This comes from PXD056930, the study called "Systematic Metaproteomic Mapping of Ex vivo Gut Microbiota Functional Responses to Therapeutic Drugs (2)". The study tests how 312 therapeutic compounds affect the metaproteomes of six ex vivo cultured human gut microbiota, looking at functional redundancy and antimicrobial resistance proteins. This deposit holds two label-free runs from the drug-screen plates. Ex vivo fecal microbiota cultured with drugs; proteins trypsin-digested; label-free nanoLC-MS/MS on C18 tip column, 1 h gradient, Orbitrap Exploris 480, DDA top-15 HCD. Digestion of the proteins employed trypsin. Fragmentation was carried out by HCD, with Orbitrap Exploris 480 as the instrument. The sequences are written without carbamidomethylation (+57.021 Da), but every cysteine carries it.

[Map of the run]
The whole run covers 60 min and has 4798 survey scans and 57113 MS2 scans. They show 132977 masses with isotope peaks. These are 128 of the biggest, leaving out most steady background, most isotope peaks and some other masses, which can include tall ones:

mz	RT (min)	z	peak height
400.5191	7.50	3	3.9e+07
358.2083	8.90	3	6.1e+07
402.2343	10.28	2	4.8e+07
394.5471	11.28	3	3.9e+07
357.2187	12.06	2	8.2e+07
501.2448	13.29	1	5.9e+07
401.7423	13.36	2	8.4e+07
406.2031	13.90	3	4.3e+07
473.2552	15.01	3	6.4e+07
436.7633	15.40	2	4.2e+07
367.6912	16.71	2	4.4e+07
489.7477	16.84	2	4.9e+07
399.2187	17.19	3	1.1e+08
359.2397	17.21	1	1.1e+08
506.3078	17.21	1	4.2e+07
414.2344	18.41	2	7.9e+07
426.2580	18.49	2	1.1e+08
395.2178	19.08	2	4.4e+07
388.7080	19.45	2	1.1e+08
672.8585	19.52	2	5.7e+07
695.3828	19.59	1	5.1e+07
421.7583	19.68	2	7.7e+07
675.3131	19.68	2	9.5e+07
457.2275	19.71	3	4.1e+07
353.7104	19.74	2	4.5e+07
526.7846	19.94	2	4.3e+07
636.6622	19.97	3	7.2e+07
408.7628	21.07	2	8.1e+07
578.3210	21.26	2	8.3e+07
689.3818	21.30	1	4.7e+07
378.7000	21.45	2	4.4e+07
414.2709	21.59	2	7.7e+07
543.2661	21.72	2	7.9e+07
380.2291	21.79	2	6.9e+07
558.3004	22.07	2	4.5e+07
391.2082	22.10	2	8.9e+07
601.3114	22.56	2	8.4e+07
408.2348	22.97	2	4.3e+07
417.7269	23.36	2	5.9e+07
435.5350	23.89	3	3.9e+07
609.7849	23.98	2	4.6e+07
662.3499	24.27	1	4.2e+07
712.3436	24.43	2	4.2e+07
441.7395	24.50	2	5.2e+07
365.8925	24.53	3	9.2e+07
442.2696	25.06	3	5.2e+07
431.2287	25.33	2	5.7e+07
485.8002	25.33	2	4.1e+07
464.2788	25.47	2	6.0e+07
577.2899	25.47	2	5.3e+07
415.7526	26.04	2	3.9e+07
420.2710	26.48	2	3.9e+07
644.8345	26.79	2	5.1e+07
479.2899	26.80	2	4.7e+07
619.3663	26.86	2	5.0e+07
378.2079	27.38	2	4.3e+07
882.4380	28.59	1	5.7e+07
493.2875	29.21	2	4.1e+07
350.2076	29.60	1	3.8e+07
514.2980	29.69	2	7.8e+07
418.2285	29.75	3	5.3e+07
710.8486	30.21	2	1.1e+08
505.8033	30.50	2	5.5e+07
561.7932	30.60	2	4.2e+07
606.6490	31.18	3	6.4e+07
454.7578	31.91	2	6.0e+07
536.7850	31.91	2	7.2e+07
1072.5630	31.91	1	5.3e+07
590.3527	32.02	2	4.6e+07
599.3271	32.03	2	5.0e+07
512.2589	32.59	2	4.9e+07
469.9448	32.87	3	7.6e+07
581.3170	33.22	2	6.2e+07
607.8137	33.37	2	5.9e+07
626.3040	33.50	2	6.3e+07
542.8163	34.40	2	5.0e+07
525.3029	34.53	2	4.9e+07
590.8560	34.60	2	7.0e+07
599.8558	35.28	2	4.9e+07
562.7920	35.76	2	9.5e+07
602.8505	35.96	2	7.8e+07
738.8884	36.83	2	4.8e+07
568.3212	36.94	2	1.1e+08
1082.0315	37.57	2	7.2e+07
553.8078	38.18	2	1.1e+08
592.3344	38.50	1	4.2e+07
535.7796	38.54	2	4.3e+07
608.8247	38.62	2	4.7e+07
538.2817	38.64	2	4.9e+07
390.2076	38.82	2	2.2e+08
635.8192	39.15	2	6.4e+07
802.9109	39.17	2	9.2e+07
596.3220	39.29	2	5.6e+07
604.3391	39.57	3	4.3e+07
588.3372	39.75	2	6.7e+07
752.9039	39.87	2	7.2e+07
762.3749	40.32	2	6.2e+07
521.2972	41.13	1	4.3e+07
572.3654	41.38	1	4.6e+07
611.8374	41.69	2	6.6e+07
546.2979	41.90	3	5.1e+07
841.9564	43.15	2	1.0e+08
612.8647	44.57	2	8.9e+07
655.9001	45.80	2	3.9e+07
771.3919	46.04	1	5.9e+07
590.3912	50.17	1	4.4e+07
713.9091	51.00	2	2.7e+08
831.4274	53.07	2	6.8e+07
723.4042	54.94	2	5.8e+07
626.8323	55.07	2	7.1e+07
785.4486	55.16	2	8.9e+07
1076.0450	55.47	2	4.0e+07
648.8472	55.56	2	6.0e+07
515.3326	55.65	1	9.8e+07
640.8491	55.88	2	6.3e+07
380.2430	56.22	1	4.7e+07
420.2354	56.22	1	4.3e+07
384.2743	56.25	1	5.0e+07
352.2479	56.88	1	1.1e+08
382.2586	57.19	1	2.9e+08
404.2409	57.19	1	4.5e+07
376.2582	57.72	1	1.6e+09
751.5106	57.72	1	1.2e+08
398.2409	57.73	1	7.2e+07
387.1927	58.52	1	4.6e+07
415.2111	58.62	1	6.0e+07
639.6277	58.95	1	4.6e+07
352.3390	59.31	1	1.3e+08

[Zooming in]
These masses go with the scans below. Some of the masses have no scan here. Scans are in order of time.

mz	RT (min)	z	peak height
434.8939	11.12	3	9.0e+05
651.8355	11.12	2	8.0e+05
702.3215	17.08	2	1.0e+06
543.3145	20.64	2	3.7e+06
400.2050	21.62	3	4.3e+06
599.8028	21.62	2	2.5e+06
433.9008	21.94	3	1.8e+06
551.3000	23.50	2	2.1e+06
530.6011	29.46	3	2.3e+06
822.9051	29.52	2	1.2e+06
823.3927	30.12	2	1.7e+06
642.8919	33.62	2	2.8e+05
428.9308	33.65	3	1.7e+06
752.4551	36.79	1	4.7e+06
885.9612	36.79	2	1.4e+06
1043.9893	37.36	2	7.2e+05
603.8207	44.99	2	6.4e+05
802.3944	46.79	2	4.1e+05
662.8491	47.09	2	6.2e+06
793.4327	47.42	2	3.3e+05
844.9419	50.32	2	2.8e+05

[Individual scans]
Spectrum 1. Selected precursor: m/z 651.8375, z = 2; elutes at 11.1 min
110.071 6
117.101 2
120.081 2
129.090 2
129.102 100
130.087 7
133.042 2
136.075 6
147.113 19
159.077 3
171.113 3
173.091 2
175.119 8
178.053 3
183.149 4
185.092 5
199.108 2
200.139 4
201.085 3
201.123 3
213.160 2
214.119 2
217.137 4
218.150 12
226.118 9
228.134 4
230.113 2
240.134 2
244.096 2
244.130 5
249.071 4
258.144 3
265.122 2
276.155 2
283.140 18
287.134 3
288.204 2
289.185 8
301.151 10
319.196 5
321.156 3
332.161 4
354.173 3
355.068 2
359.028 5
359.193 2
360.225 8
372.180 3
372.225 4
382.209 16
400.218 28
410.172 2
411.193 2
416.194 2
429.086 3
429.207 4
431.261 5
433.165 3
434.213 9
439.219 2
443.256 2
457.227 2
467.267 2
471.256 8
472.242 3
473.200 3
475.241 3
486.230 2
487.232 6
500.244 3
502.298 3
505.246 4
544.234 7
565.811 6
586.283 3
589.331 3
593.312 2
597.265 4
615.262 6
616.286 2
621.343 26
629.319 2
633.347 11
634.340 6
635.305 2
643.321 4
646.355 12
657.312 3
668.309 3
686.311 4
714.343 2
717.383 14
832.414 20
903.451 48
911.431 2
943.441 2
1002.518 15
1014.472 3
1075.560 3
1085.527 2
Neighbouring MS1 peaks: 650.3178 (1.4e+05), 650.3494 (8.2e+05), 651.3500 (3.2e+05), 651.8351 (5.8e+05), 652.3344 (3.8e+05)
Peak annotations:
ion	m/z
y1 +K	147.113
y2 +A	218.150
y3 +A	289.185
y4 +A	360.225
y5 +A	431.261
y6 +A	502.298
y7 +S	589.331
y8 +G	646.355
y9 +A	717.383
y9 2+	359.193
y10 +D	832.414
y11 +A	903.451
y12 +V	1002.518
y13 2+ +K	565.811
b3 +GDK	301.151
b4 +V	400.218
b5 +A	471.256
b6 +D	586.283
b7 +A	657.312
b8 +G	714.343
b11 +SAA	943.441
b12 +A	1014.472
b13 +A	1085.527
y1-H2O	129.102
y1-NH3	130.087
y2-H2O	200.139
y2-NH3	201.123
y8-NH3	629.319
b3-H2O	283.140
b4-H2O	382.209
a4	372.225
precursor-NH3 2+	643.321
internal SA	159.077
internal VA	171.113
internal AAA	214.119
internal SAA	230.113
internal DK	244.130
internal AGSA	287.134
First choice: GDKVADAGSAAAAAK, confident

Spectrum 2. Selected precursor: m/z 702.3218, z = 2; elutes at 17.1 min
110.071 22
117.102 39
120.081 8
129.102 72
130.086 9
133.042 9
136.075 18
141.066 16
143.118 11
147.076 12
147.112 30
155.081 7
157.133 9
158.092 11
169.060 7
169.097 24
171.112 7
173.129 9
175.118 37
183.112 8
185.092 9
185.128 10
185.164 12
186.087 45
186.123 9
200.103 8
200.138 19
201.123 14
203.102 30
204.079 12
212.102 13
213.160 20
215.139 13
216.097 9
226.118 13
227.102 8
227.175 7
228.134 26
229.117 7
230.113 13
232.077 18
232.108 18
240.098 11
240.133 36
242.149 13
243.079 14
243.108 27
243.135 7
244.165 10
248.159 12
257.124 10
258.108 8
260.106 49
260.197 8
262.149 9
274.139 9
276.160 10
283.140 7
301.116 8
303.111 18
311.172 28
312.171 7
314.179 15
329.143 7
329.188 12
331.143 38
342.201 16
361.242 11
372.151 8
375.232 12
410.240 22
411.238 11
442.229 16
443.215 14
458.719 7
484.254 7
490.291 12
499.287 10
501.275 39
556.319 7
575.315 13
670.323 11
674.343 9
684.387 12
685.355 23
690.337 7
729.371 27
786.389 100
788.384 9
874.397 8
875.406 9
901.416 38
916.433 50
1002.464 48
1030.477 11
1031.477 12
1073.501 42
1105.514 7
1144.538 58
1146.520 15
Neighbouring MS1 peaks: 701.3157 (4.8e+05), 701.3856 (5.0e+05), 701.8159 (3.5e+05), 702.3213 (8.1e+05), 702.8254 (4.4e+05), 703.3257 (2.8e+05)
Peak annotations:
ion	m/z
y1 +R	175.118
y4 +PQT	501.275
y6 +PM	729.371
y7 +G	786.389
y8 +D	901.416
y9 +T	1002.464
y10 +A	1073.501
y11 +A	1144.538
b2 +VC	260.106
b3 +A	331.143
y1-NH3	158.092
y4-NH3	484.254
a2	232.108
internal CAA	303.111
imm(C(cam))	133.042
First choice: VCAATDGPMPQTR, confident

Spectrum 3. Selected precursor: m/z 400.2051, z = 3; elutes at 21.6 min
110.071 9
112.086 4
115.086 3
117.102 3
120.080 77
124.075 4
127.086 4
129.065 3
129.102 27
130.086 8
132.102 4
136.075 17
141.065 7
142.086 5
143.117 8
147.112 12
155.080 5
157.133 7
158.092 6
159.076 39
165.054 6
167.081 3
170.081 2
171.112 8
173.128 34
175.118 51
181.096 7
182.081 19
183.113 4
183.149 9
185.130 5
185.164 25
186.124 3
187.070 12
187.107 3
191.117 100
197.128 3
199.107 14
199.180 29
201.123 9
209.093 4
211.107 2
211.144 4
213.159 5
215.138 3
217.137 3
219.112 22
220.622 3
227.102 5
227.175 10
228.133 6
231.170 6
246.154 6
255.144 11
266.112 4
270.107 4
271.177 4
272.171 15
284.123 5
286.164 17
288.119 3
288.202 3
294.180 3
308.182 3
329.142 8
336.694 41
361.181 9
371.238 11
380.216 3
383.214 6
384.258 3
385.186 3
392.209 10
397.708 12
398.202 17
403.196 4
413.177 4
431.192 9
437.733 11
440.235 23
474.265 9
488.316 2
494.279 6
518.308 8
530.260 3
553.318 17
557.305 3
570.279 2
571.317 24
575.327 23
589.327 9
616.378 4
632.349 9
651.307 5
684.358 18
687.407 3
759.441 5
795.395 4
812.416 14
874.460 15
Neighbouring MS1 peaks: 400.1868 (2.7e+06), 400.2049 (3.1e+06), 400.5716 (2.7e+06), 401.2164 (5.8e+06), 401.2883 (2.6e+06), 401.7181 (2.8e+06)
Peak annotations:
ion	m/z
y1 +R	175.118
y2 +A	246.154
y3 +H	383.214
y4 +G	440.235
y4 2+	220.622
y5 +L	553.318
y6 +M	684.358
y7 +Q	812.416
b2 +DA	187.070
b3 +T	288.119
y1-NH3	158.092
y7-NH3	795.395
y7-NH3 2+	398.202
b3-H2O	270.107
a2	159.076
imm(H)	110.071
imm(R-NH3)	112.086
First choice: DATVQMLGHAR, confident

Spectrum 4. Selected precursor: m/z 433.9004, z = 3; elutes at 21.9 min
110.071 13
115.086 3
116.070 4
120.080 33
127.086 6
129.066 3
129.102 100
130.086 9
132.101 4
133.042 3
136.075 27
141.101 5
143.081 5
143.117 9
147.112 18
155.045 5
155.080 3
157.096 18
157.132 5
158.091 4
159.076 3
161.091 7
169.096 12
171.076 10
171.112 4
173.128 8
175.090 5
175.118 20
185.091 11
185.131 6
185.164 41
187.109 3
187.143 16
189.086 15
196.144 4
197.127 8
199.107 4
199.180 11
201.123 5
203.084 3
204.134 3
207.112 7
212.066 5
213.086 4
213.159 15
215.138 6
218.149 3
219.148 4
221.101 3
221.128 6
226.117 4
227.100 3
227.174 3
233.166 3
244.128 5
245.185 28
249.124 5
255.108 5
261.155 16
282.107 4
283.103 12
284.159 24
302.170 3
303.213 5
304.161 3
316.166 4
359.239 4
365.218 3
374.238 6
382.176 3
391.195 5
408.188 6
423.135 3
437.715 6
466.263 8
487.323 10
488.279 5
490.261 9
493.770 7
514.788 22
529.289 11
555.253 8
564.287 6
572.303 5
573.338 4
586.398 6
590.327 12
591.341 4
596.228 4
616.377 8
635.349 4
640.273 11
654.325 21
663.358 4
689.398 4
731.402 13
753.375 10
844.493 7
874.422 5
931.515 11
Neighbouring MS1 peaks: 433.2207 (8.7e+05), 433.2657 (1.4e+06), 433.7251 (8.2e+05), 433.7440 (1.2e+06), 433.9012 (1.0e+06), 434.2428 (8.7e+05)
Peak annotations:
ion	m/z
y1 +R	175.118
y3 +AL	359.239
y4 +E	488.279
y5 +K	616.377
y6 +D	731.402
y7 +L	844.493
y8 +S	931.515
y8 2+	466.263
y9 2+ +P	514.788
y10 2+ +D	572.303
b2 +GV	157.096
y1-NH3	158.091
a2	129.102
a3	244.128
First choice: GVDPSLDKEALR, confident

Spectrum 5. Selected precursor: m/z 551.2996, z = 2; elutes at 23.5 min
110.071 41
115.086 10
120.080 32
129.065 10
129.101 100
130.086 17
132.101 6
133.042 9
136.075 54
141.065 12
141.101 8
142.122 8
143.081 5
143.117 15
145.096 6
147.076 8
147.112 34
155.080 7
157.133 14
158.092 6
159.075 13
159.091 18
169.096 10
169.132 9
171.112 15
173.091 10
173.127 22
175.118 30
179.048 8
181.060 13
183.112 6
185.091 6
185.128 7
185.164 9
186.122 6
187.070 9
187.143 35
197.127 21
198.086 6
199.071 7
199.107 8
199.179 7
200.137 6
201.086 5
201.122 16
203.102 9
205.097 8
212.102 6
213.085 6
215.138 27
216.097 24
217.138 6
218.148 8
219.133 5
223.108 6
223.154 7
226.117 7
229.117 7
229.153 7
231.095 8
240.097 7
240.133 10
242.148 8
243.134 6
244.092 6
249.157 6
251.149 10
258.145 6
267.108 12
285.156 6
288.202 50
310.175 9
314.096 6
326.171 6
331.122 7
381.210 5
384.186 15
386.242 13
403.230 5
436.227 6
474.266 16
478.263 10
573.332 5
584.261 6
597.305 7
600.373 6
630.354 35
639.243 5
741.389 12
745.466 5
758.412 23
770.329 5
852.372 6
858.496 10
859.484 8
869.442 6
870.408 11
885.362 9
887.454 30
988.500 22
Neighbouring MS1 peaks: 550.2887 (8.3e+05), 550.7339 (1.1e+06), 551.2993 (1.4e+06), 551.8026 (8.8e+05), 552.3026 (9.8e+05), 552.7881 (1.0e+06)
Peak annotations:
ion	m/z
y1 +R	175.118
y2 +L	288.202
y3 +D	403.230
y4 +A	474.266
y5 +V	573.332
y6 +G	630.354
y7 +Q	758.412
y8 +E	887.454
y9 +T	988.500
b2 +IT	215.138
y1-NH3	158.092
y7-NH3	741.389
y8-H2O	869.442
b2-H2O	197.127
b3-H2O	326.171
a2	187.143
internal QGV	285.156
First choice: ITEQGVADLR, leaning / ITEQGVADIR, doubtful
The sequence fits with Ile and with Leu.

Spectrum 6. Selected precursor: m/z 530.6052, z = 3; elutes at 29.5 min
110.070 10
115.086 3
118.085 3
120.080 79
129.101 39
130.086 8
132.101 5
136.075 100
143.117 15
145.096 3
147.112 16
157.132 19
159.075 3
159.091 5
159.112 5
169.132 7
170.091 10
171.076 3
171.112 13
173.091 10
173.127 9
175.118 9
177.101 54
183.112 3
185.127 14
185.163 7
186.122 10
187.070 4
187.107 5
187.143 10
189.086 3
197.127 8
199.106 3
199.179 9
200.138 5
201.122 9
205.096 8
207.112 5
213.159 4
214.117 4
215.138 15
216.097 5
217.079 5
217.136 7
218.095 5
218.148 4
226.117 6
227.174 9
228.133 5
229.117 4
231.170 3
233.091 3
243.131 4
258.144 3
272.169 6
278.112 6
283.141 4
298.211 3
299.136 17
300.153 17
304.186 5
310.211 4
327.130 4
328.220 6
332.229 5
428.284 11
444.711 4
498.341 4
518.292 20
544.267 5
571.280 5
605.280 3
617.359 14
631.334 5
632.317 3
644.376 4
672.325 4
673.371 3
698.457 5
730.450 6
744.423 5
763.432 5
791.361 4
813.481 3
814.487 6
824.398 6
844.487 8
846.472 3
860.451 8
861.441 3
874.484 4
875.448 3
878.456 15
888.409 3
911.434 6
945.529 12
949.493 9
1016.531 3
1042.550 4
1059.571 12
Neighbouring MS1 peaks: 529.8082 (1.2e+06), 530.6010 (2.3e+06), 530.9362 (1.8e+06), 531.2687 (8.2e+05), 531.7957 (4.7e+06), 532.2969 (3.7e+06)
Peak annotations: none made
First choice: unidentified

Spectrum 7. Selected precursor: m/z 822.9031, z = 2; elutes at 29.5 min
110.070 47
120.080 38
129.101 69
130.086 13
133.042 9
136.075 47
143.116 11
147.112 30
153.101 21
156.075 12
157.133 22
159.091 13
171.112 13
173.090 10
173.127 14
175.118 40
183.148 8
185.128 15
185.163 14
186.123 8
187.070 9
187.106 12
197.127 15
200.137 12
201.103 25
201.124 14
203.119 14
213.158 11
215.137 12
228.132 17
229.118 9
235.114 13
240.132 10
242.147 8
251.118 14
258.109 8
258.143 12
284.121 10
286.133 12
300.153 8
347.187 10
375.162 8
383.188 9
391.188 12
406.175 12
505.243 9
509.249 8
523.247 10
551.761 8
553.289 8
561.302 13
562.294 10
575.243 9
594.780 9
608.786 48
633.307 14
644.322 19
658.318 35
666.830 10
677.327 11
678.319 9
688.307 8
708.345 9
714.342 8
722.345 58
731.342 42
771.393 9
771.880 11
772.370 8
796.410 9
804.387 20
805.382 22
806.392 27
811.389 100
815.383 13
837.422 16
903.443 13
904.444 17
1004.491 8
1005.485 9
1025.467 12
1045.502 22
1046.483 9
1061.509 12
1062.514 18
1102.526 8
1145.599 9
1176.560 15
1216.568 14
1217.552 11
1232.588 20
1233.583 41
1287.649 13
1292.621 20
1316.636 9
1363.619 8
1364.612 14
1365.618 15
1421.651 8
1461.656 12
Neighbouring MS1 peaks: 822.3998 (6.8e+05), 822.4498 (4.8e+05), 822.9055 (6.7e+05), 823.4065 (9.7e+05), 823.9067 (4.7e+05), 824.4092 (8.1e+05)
Peak annotations:
ion	m/z
y1 +R	175.118
y3 +TD	391.188
y5 +AV	561.302
y7 +QD	804.387
y8 +V	903.443
y9 +T	1004.491
y10 +G	1061.509
y12 +GN	1232.588
y13 +M	1363.619
b2 +AL	185.128
y6-H2O	658.318
a2	157.133
First choice: ALPMGNGTVQDAVTDR, fairly confident

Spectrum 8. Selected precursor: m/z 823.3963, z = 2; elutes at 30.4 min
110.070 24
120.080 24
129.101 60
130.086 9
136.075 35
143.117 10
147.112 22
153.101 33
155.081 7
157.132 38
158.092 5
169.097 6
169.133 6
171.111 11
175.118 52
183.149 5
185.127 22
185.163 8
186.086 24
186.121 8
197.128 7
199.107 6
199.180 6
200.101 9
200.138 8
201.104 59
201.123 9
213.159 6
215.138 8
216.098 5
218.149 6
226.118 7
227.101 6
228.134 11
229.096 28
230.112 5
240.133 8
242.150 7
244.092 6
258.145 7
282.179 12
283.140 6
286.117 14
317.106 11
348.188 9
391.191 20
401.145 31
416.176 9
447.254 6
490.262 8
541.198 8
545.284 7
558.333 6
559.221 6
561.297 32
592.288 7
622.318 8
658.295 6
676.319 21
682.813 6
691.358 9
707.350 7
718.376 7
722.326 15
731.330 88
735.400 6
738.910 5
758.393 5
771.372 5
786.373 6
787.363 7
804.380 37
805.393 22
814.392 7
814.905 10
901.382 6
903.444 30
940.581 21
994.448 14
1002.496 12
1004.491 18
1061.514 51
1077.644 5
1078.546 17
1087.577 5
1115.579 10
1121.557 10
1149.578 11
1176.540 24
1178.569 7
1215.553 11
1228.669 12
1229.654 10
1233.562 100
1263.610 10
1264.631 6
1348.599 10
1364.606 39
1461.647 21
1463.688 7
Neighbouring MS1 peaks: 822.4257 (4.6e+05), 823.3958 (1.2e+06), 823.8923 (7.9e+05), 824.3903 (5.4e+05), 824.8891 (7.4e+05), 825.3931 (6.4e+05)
Compared with scan 7, this peptide measures about 0.99 Da heavier. Shared peaks include that scan's b2, y1, y3, y5, y7, y8, y9 and y10. Moved by the same mass: scan 7's y12 to 1233.562, y13 to 1364.606.
Peak annotations:
ion	m/z
y1 +R	175.118
y3 +TD	391.191
y4 +V	490.262
y5 +A	561.297
y6 +D	676.319
y7 +Q	804.380
y8 +V	903.444
y9 +T	1004.491
y10 +G	1061.514
y11 +N[+0.9840]	1176.540
y12 +G	1233.562
y13 +M	1364.606
y14 +P	1461.647
y14 2+	731.330
b2 +AL	185.127
b3 +P	282.179
y1-NH3	158.092
y7-H2O	786.373
y12-H2O	1215.553
y14-H2O 2+	722.326
a2	157.132
precursor-H2O 2+	814.392
internal AV-CO	143.117
internal AV	171.111
internal VQ-CO	200.138
internal TV	201.123
internal QD-CO	216.098
internal VQ	228.134
internal GTV-H2O	240.133
internal QD	244.092
internal GTV	258.145
internal PMGN[+0.9840]	401.145
First choice: ALPMGN[+0.9840]GTVQDAVTDR, confident

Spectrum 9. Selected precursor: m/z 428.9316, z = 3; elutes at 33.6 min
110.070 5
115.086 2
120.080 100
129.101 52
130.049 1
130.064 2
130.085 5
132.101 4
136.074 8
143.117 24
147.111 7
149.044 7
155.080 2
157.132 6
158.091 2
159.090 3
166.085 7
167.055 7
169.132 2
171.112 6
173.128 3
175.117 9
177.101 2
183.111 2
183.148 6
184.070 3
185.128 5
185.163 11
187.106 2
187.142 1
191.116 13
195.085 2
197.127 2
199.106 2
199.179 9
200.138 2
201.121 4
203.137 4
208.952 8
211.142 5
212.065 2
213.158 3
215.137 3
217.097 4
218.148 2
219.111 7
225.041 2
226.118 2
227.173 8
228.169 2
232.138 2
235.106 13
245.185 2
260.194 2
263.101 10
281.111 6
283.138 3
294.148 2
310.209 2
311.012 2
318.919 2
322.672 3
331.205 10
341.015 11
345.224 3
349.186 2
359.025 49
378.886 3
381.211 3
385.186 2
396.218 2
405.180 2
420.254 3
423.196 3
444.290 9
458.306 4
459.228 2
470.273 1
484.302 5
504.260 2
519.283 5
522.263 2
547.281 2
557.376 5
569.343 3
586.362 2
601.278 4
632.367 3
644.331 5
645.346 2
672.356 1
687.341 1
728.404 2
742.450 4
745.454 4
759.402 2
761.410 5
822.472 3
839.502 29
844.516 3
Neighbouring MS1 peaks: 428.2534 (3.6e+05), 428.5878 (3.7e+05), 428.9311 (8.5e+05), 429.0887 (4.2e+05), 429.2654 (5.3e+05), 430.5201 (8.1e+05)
Peak annotations:
ion	m/z
y1 +R	175.117
y3 +GV	331.205
y4 +I	444.290
y5 +L	557.376
y7 +GQ	742.450
y8 +P	839.502
y8 2+	420.254
y9 2+ +K	484.302
b2 +FA	219.111
b7	728.404
y1-NH3	158.091
y8-NH3	822.472
a2	191.116
internal PGQ	283.138
internal PGQL	396.218
imm(F)	120.080
First choice: FAVKPGQLIGVR, confident

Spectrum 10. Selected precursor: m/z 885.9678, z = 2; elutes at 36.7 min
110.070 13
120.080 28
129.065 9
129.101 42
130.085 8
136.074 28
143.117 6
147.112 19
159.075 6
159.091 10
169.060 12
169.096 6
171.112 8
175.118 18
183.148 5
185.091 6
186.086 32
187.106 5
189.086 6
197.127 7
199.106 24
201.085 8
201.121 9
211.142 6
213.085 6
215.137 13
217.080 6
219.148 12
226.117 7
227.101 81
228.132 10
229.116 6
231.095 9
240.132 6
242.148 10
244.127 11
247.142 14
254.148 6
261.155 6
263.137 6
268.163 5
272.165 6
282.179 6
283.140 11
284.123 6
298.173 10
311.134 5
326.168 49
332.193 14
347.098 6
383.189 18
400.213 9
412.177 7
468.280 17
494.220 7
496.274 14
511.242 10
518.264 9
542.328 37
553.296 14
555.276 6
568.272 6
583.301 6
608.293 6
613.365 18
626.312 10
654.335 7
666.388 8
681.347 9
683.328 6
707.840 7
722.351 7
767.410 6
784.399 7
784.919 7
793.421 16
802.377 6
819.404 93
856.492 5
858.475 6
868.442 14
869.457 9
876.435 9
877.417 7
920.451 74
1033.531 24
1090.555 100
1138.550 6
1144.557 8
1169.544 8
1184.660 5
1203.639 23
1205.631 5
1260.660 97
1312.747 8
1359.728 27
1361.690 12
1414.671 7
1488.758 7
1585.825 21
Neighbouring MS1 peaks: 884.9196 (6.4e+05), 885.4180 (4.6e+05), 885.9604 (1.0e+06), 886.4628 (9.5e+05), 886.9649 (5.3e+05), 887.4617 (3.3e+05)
Peak annotations:
ion	m/z
y1 +R	175.118
y5	518.264
y7 +GF	722.351
y8 +P	819.404
y9 +T	920.451
y10 +I	1033.531
y11 +G	1090.555
y12 +L	1203.639
y13 +G	1260.660
y14 +V	1359.728
y15 +E	1488.758
y16 +P	1585.825
y16 2+	793.421
b2 +GQ	186.086
b3 +P	283.140
b4 +E	412.177
b5 +V	511.242
b6 +G	568.272
b7 +L	681.347
y8-NH3	802.377
y16-H2O 2+	784.399
b2-NH3	169.060
b5-NH3	494.220
internal GL-CO	143.117
internal GT	159.075
internal GL	171.112
internal IT-H2O	197.127
internal TP	199.106
internal EV-CO	201.121
internal IT	215.137
internal QP	226.117
internal PE	227.101
internal GLG	228.132
internal EV	229.116
internal PEV	326.168
internal PEVG	383.189
internal PEVGL	496.274
internal PEVGLG	553.296
imm(F)	120.080
First choice: GQPEVGLGITPGFGGTQR, fairly confident

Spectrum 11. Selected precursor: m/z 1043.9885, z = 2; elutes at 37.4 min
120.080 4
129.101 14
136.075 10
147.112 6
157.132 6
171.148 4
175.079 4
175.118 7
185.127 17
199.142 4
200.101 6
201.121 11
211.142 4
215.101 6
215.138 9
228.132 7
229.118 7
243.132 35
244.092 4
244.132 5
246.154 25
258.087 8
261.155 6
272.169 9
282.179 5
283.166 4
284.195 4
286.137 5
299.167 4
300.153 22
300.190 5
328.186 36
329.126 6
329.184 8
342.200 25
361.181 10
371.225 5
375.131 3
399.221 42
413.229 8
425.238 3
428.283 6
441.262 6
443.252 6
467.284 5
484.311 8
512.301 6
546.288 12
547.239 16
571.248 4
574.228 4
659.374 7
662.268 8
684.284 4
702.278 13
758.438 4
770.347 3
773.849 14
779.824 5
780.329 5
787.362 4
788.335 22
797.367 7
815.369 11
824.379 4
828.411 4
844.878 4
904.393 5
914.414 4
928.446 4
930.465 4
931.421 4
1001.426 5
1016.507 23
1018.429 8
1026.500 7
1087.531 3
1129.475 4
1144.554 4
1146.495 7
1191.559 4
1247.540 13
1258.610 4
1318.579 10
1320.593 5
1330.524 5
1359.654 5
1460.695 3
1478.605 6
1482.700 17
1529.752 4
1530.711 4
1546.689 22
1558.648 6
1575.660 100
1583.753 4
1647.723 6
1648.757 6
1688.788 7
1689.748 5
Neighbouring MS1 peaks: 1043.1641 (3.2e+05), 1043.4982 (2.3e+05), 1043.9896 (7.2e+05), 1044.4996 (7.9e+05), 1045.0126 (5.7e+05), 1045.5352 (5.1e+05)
Peak annotations:
ion	m/z
y1 +R	175.118
y2 +A	246.154
y3 +D	361.181
y5 +AD	547.239
y6 +D	662.268
y8 +EL	904.393
y9 +N	1018.429
y10 +Q	1146.495
y11 +T	1247.540
y12 +A	1318.579
y13 +C	1478.605
y14 +P	1575.660
y14 2+	788.335
y15 2+ +L	844.878
b2 +VD	215.101
b3 +I	328.186
b4 +A	399.221
b5 +L	512.301
y10-NH3	1129.475
y14-NH3 2+	779.824
a3	300.190
a4	371.225
a5	484.311
internal ALP	282.179
internal DIA	300.153
internal PCA	329.126
y14-NH3 2+ isotope	780.329
First choice: VDIALPCATQNELDADDAR, confident
Likely also present: LEVVTPEENM[+15.9949]GDVIGDLNK (2+, m/z 1044.51): y1 147.112, b2 243.132, y2 261.155, b3 342.200, y5 546.288, y7 758.438, y11 1191.559, y12 1320.593, y14 1546.689

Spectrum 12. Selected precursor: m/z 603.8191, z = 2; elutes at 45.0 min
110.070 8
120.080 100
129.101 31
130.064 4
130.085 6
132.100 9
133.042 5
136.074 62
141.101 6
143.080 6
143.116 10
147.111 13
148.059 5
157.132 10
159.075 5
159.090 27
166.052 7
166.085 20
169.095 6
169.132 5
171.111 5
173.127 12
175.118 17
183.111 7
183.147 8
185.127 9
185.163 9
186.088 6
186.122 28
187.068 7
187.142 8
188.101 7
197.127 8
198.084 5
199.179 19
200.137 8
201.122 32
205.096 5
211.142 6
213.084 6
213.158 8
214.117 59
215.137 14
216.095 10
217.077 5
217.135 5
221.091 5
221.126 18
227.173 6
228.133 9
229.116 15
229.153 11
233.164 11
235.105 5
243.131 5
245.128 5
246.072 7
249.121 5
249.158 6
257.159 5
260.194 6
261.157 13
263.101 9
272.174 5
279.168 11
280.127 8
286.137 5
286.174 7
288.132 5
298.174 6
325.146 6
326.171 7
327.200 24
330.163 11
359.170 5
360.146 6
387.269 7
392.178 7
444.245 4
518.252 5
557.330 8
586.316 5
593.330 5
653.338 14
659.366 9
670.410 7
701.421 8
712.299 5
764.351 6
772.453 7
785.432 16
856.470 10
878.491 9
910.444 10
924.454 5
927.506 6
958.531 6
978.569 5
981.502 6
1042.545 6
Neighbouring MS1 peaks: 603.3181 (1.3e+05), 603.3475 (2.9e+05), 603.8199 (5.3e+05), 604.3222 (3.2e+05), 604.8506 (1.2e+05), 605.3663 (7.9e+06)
Peak annotations:
ion	m/z
y1 +F	166.085
y2 +N	280.127
b4	444.245
b5 +L	557.330
b5 2+	279.168
b6 +L	670.410
b7 +D	785.432
b8 +A	856.470
b9 +A	927.506
y2-NH3	263.101
b2-NH3	211.142
internal TDL	330.163
imm(F)	120.080
First choice: KVTDLLDAANF, fairly confident

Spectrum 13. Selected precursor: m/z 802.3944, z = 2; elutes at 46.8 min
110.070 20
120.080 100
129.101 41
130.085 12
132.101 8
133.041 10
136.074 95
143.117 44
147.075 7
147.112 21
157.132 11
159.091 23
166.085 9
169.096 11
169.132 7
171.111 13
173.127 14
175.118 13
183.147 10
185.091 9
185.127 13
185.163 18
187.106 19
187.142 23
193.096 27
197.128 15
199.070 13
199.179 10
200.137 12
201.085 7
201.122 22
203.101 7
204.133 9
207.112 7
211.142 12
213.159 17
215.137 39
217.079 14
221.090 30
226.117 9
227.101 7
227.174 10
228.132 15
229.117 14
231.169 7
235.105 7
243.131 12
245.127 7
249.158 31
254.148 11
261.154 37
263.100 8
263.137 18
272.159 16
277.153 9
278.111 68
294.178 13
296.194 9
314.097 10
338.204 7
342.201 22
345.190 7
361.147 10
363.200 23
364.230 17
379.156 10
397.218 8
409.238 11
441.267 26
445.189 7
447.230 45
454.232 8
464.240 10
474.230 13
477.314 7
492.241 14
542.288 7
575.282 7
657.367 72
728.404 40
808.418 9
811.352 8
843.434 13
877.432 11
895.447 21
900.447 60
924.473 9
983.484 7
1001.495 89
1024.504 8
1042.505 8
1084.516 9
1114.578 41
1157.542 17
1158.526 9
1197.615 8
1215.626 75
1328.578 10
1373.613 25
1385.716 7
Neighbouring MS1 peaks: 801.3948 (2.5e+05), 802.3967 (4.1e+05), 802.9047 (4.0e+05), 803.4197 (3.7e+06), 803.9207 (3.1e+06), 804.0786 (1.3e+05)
Peak annotations:
ion	m/z
y1 +L	132.101
y2 +V	231.169
b2 +II	227.174
b3 +H	364.230
b4 +L	477.314
b7 +TDD	808.418
b8 +S	895.447
b9 +F	1042.505
b10 +D	1157.542
b12 +TD	1373.613
y2-H2O	213.159
b8-H2O	877.432
b9-H2O	1024.504
a2	199.179
imm(H)	110.070
imm(F)	120.080
First choice: IIHLTDDSFDTDVL, fairly confident

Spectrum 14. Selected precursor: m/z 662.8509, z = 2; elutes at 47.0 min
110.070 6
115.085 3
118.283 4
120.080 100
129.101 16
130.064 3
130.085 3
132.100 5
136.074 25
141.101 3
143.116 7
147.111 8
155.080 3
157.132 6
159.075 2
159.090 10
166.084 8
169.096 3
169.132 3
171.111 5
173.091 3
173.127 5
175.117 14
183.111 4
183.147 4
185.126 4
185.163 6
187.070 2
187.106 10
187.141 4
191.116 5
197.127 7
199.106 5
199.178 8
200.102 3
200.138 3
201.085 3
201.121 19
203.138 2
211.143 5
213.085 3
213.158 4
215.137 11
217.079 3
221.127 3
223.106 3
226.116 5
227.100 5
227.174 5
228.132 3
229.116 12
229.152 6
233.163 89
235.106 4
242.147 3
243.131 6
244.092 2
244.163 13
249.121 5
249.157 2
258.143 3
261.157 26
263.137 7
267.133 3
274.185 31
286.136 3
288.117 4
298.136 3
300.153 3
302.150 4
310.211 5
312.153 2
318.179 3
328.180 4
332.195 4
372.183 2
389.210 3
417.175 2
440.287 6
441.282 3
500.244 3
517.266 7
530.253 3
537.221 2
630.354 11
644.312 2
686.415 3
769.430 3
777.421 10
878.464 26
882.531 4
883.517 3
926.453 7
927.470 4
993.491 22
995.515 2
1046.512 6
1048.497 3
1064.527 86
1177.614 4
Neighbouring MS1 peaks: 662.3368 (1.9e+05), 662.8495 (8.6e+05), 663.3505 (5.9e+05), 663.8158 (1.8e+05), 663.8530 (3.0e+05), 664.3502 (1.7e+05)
Peak annotations:
ion	m/z
y1 +R	175.117
y2 +V	274.185
y3 +D	389.210
y4 +Q	517.266
y5 +L	630.354
y6 +F	777.421
y7 +T	878.464
y8 +D	993.491
y9 +A	1064.527
y10 +I	1177.614
b2 +FI	261.157
b3 +A	332.195
y3-NH3	372.183
y4-NH3	500.244
y9-H2O	1046.512
b5-H2O	530.253
a2	233.163
internal IA-CO	157.132
internal AD-CO	159.075
internal IA	185.126
internal AD	187.070
internal DT	217.079
internal TF-CO	221.127
internal LQ	242.147
internal QD	244.092
internal TF	249.121
internal ADT	288.117
internal IAD	300.153
imm(F)	120.080
First choice: FIADTFLQDVR, confident

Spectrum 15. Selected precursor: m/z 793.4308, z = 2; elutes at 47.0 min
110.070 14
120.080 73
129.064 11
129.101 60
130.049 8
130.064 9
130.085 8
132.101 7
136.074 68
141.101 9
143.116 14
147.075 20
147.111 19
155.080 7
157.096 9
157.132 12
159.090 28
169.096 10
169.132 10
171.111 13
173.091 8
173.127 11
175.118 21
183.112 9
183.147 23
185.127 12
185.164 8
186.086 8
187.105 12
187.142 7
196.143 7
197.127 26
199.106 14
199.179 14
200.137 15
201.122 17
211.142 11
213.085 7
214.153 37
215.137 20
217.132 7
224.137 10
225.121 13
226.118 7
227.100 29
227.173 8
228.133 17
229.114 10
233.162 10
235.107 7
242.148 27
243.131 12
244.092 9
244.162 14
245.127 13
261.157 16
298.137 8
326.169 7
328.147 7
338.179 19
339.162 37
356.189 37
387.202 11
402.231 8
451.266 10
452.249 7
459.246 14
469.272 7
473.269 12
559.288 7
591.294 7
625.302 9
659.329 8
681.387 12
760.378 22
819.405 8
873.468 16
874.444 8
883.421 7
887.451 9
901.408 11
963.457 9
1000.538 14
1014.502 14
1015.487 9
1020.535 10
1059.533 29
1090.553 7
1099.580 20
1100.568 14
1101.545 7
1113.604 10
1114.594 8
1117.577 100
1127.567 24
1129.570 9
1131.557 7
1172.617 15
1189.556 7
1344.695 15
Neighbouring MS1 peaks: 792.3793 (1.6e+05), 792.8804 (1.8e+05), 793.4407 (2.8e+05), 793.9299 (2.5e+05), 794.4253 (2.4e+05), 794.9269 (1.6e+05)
Peak annotations:
ion	m/z
y1 +K	147.111
y2 +P	244.162
y4 +TG	402.231
y5 +A	473.269
y7 +AD	659.329
y8 +T	760.378
y9 +I	873.468
y10 +F	1020.535
y11 +P	1117.577
y11 2+	559.288
y13 +NL	1344.695
b2 +QI	242.148
b3 +N	356.189
b4 +L	469.272
b10	1113.604
y1-H2O	129.101
y1-NH3	130.085
y11-H2O	1099.580
y11-NH3	1100.568
b2-H2O	224.137
b2-NH3	225.121
b3-H2O	338.179
b3-NH3	339.162
b4-H2O	451.266
b4-NH3	452.249
a2	214.153
imm(F)	120.080
First choice: QINLPFITADATGPK, confident

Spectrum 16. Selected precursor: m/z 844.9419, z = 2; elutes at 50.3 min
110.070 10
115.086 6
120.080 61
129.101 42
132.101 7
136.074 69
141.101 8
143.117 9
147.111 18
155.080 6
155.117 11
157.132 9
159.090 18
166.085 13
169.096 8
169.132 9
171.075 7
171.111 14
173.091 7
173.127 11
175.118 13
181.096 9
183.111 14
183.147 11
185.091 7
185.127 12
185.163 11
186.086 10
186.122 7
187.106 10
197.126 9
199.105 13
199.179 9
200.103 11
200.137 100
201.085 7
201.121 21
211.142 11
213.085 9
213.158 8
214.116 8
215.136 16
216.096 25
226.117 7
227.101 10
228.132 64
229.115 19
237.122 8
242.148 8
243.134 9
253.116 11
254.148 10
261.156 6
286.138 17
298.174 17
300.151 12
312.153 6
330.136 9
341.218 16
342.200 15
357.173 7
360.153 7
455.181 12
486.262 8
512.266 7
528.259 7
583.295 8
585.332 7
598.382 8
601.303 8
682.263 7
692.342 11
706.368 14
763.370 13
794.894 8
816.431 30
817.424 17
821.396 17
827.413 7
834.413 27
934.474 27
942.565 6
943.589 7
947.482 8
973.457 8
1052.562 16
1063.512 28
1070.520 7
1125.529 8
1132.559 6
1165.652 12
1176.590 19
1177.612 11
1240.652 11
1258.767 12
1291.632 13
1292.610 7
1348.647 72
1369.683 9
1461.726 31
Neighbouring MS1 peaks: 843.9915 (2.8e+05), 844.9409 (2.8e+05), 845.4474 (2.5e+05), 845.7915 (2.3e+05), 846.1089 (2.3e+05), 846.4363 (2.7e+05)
Peak annotations:
ion	m/z
y1 +R	175.118
y6	706.368
y7 +D	821.396
y8 +L	934.474
y9 +E	1063.512
y10 +L	1176.590
y11 +D	1291.632
y12 +G	1348.647
y13 +I	1461.726
b2 +NI	228.132
b3 +I	341.218
a2	200.137
internal IGD	286.138
First choice: NIIGDLELDETLTSR, confident

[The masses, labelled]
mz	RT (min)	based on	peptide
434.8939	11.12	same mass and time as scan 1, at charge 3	GDKVADAGSAAAAAK
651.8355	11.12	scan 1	GDKVADAGSAAAAAK
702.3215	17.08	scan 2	VCAATDGPMPQTR
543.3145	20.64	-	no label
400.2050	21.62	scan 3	DATVQMLGHAR
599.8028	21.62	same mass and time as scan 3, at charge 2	DATVQMLGHAR
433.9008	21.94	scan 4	GVDPSLDKEALR
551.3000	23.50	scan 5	ITEQGVADLR (I or L uncertain)
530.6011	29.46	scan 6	no label
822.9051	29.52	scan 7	ALPMGNGTVQDAVTDR
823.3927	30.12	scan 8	ALPMGN[+0.9840]GTVQDAVTDR
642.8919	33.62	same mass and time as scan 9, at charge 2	FAVKPGQLIGVR
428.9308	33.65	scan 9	FAVKPGQLIGVR
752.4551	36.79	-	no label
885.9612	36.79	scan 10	GQPEVGLGITPGFGGTQR
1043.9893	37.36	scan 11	VDIALPCATQNELDADDAR
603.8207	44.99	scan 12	KVTDLLDAANF
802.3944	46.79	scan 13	IIHLTDDSFDTDVL
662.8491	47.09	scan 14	FIADTFLQDVR
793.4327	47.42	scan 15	QINLPFITADATGPK
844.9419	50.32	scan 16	NIIGDLELDETLTSR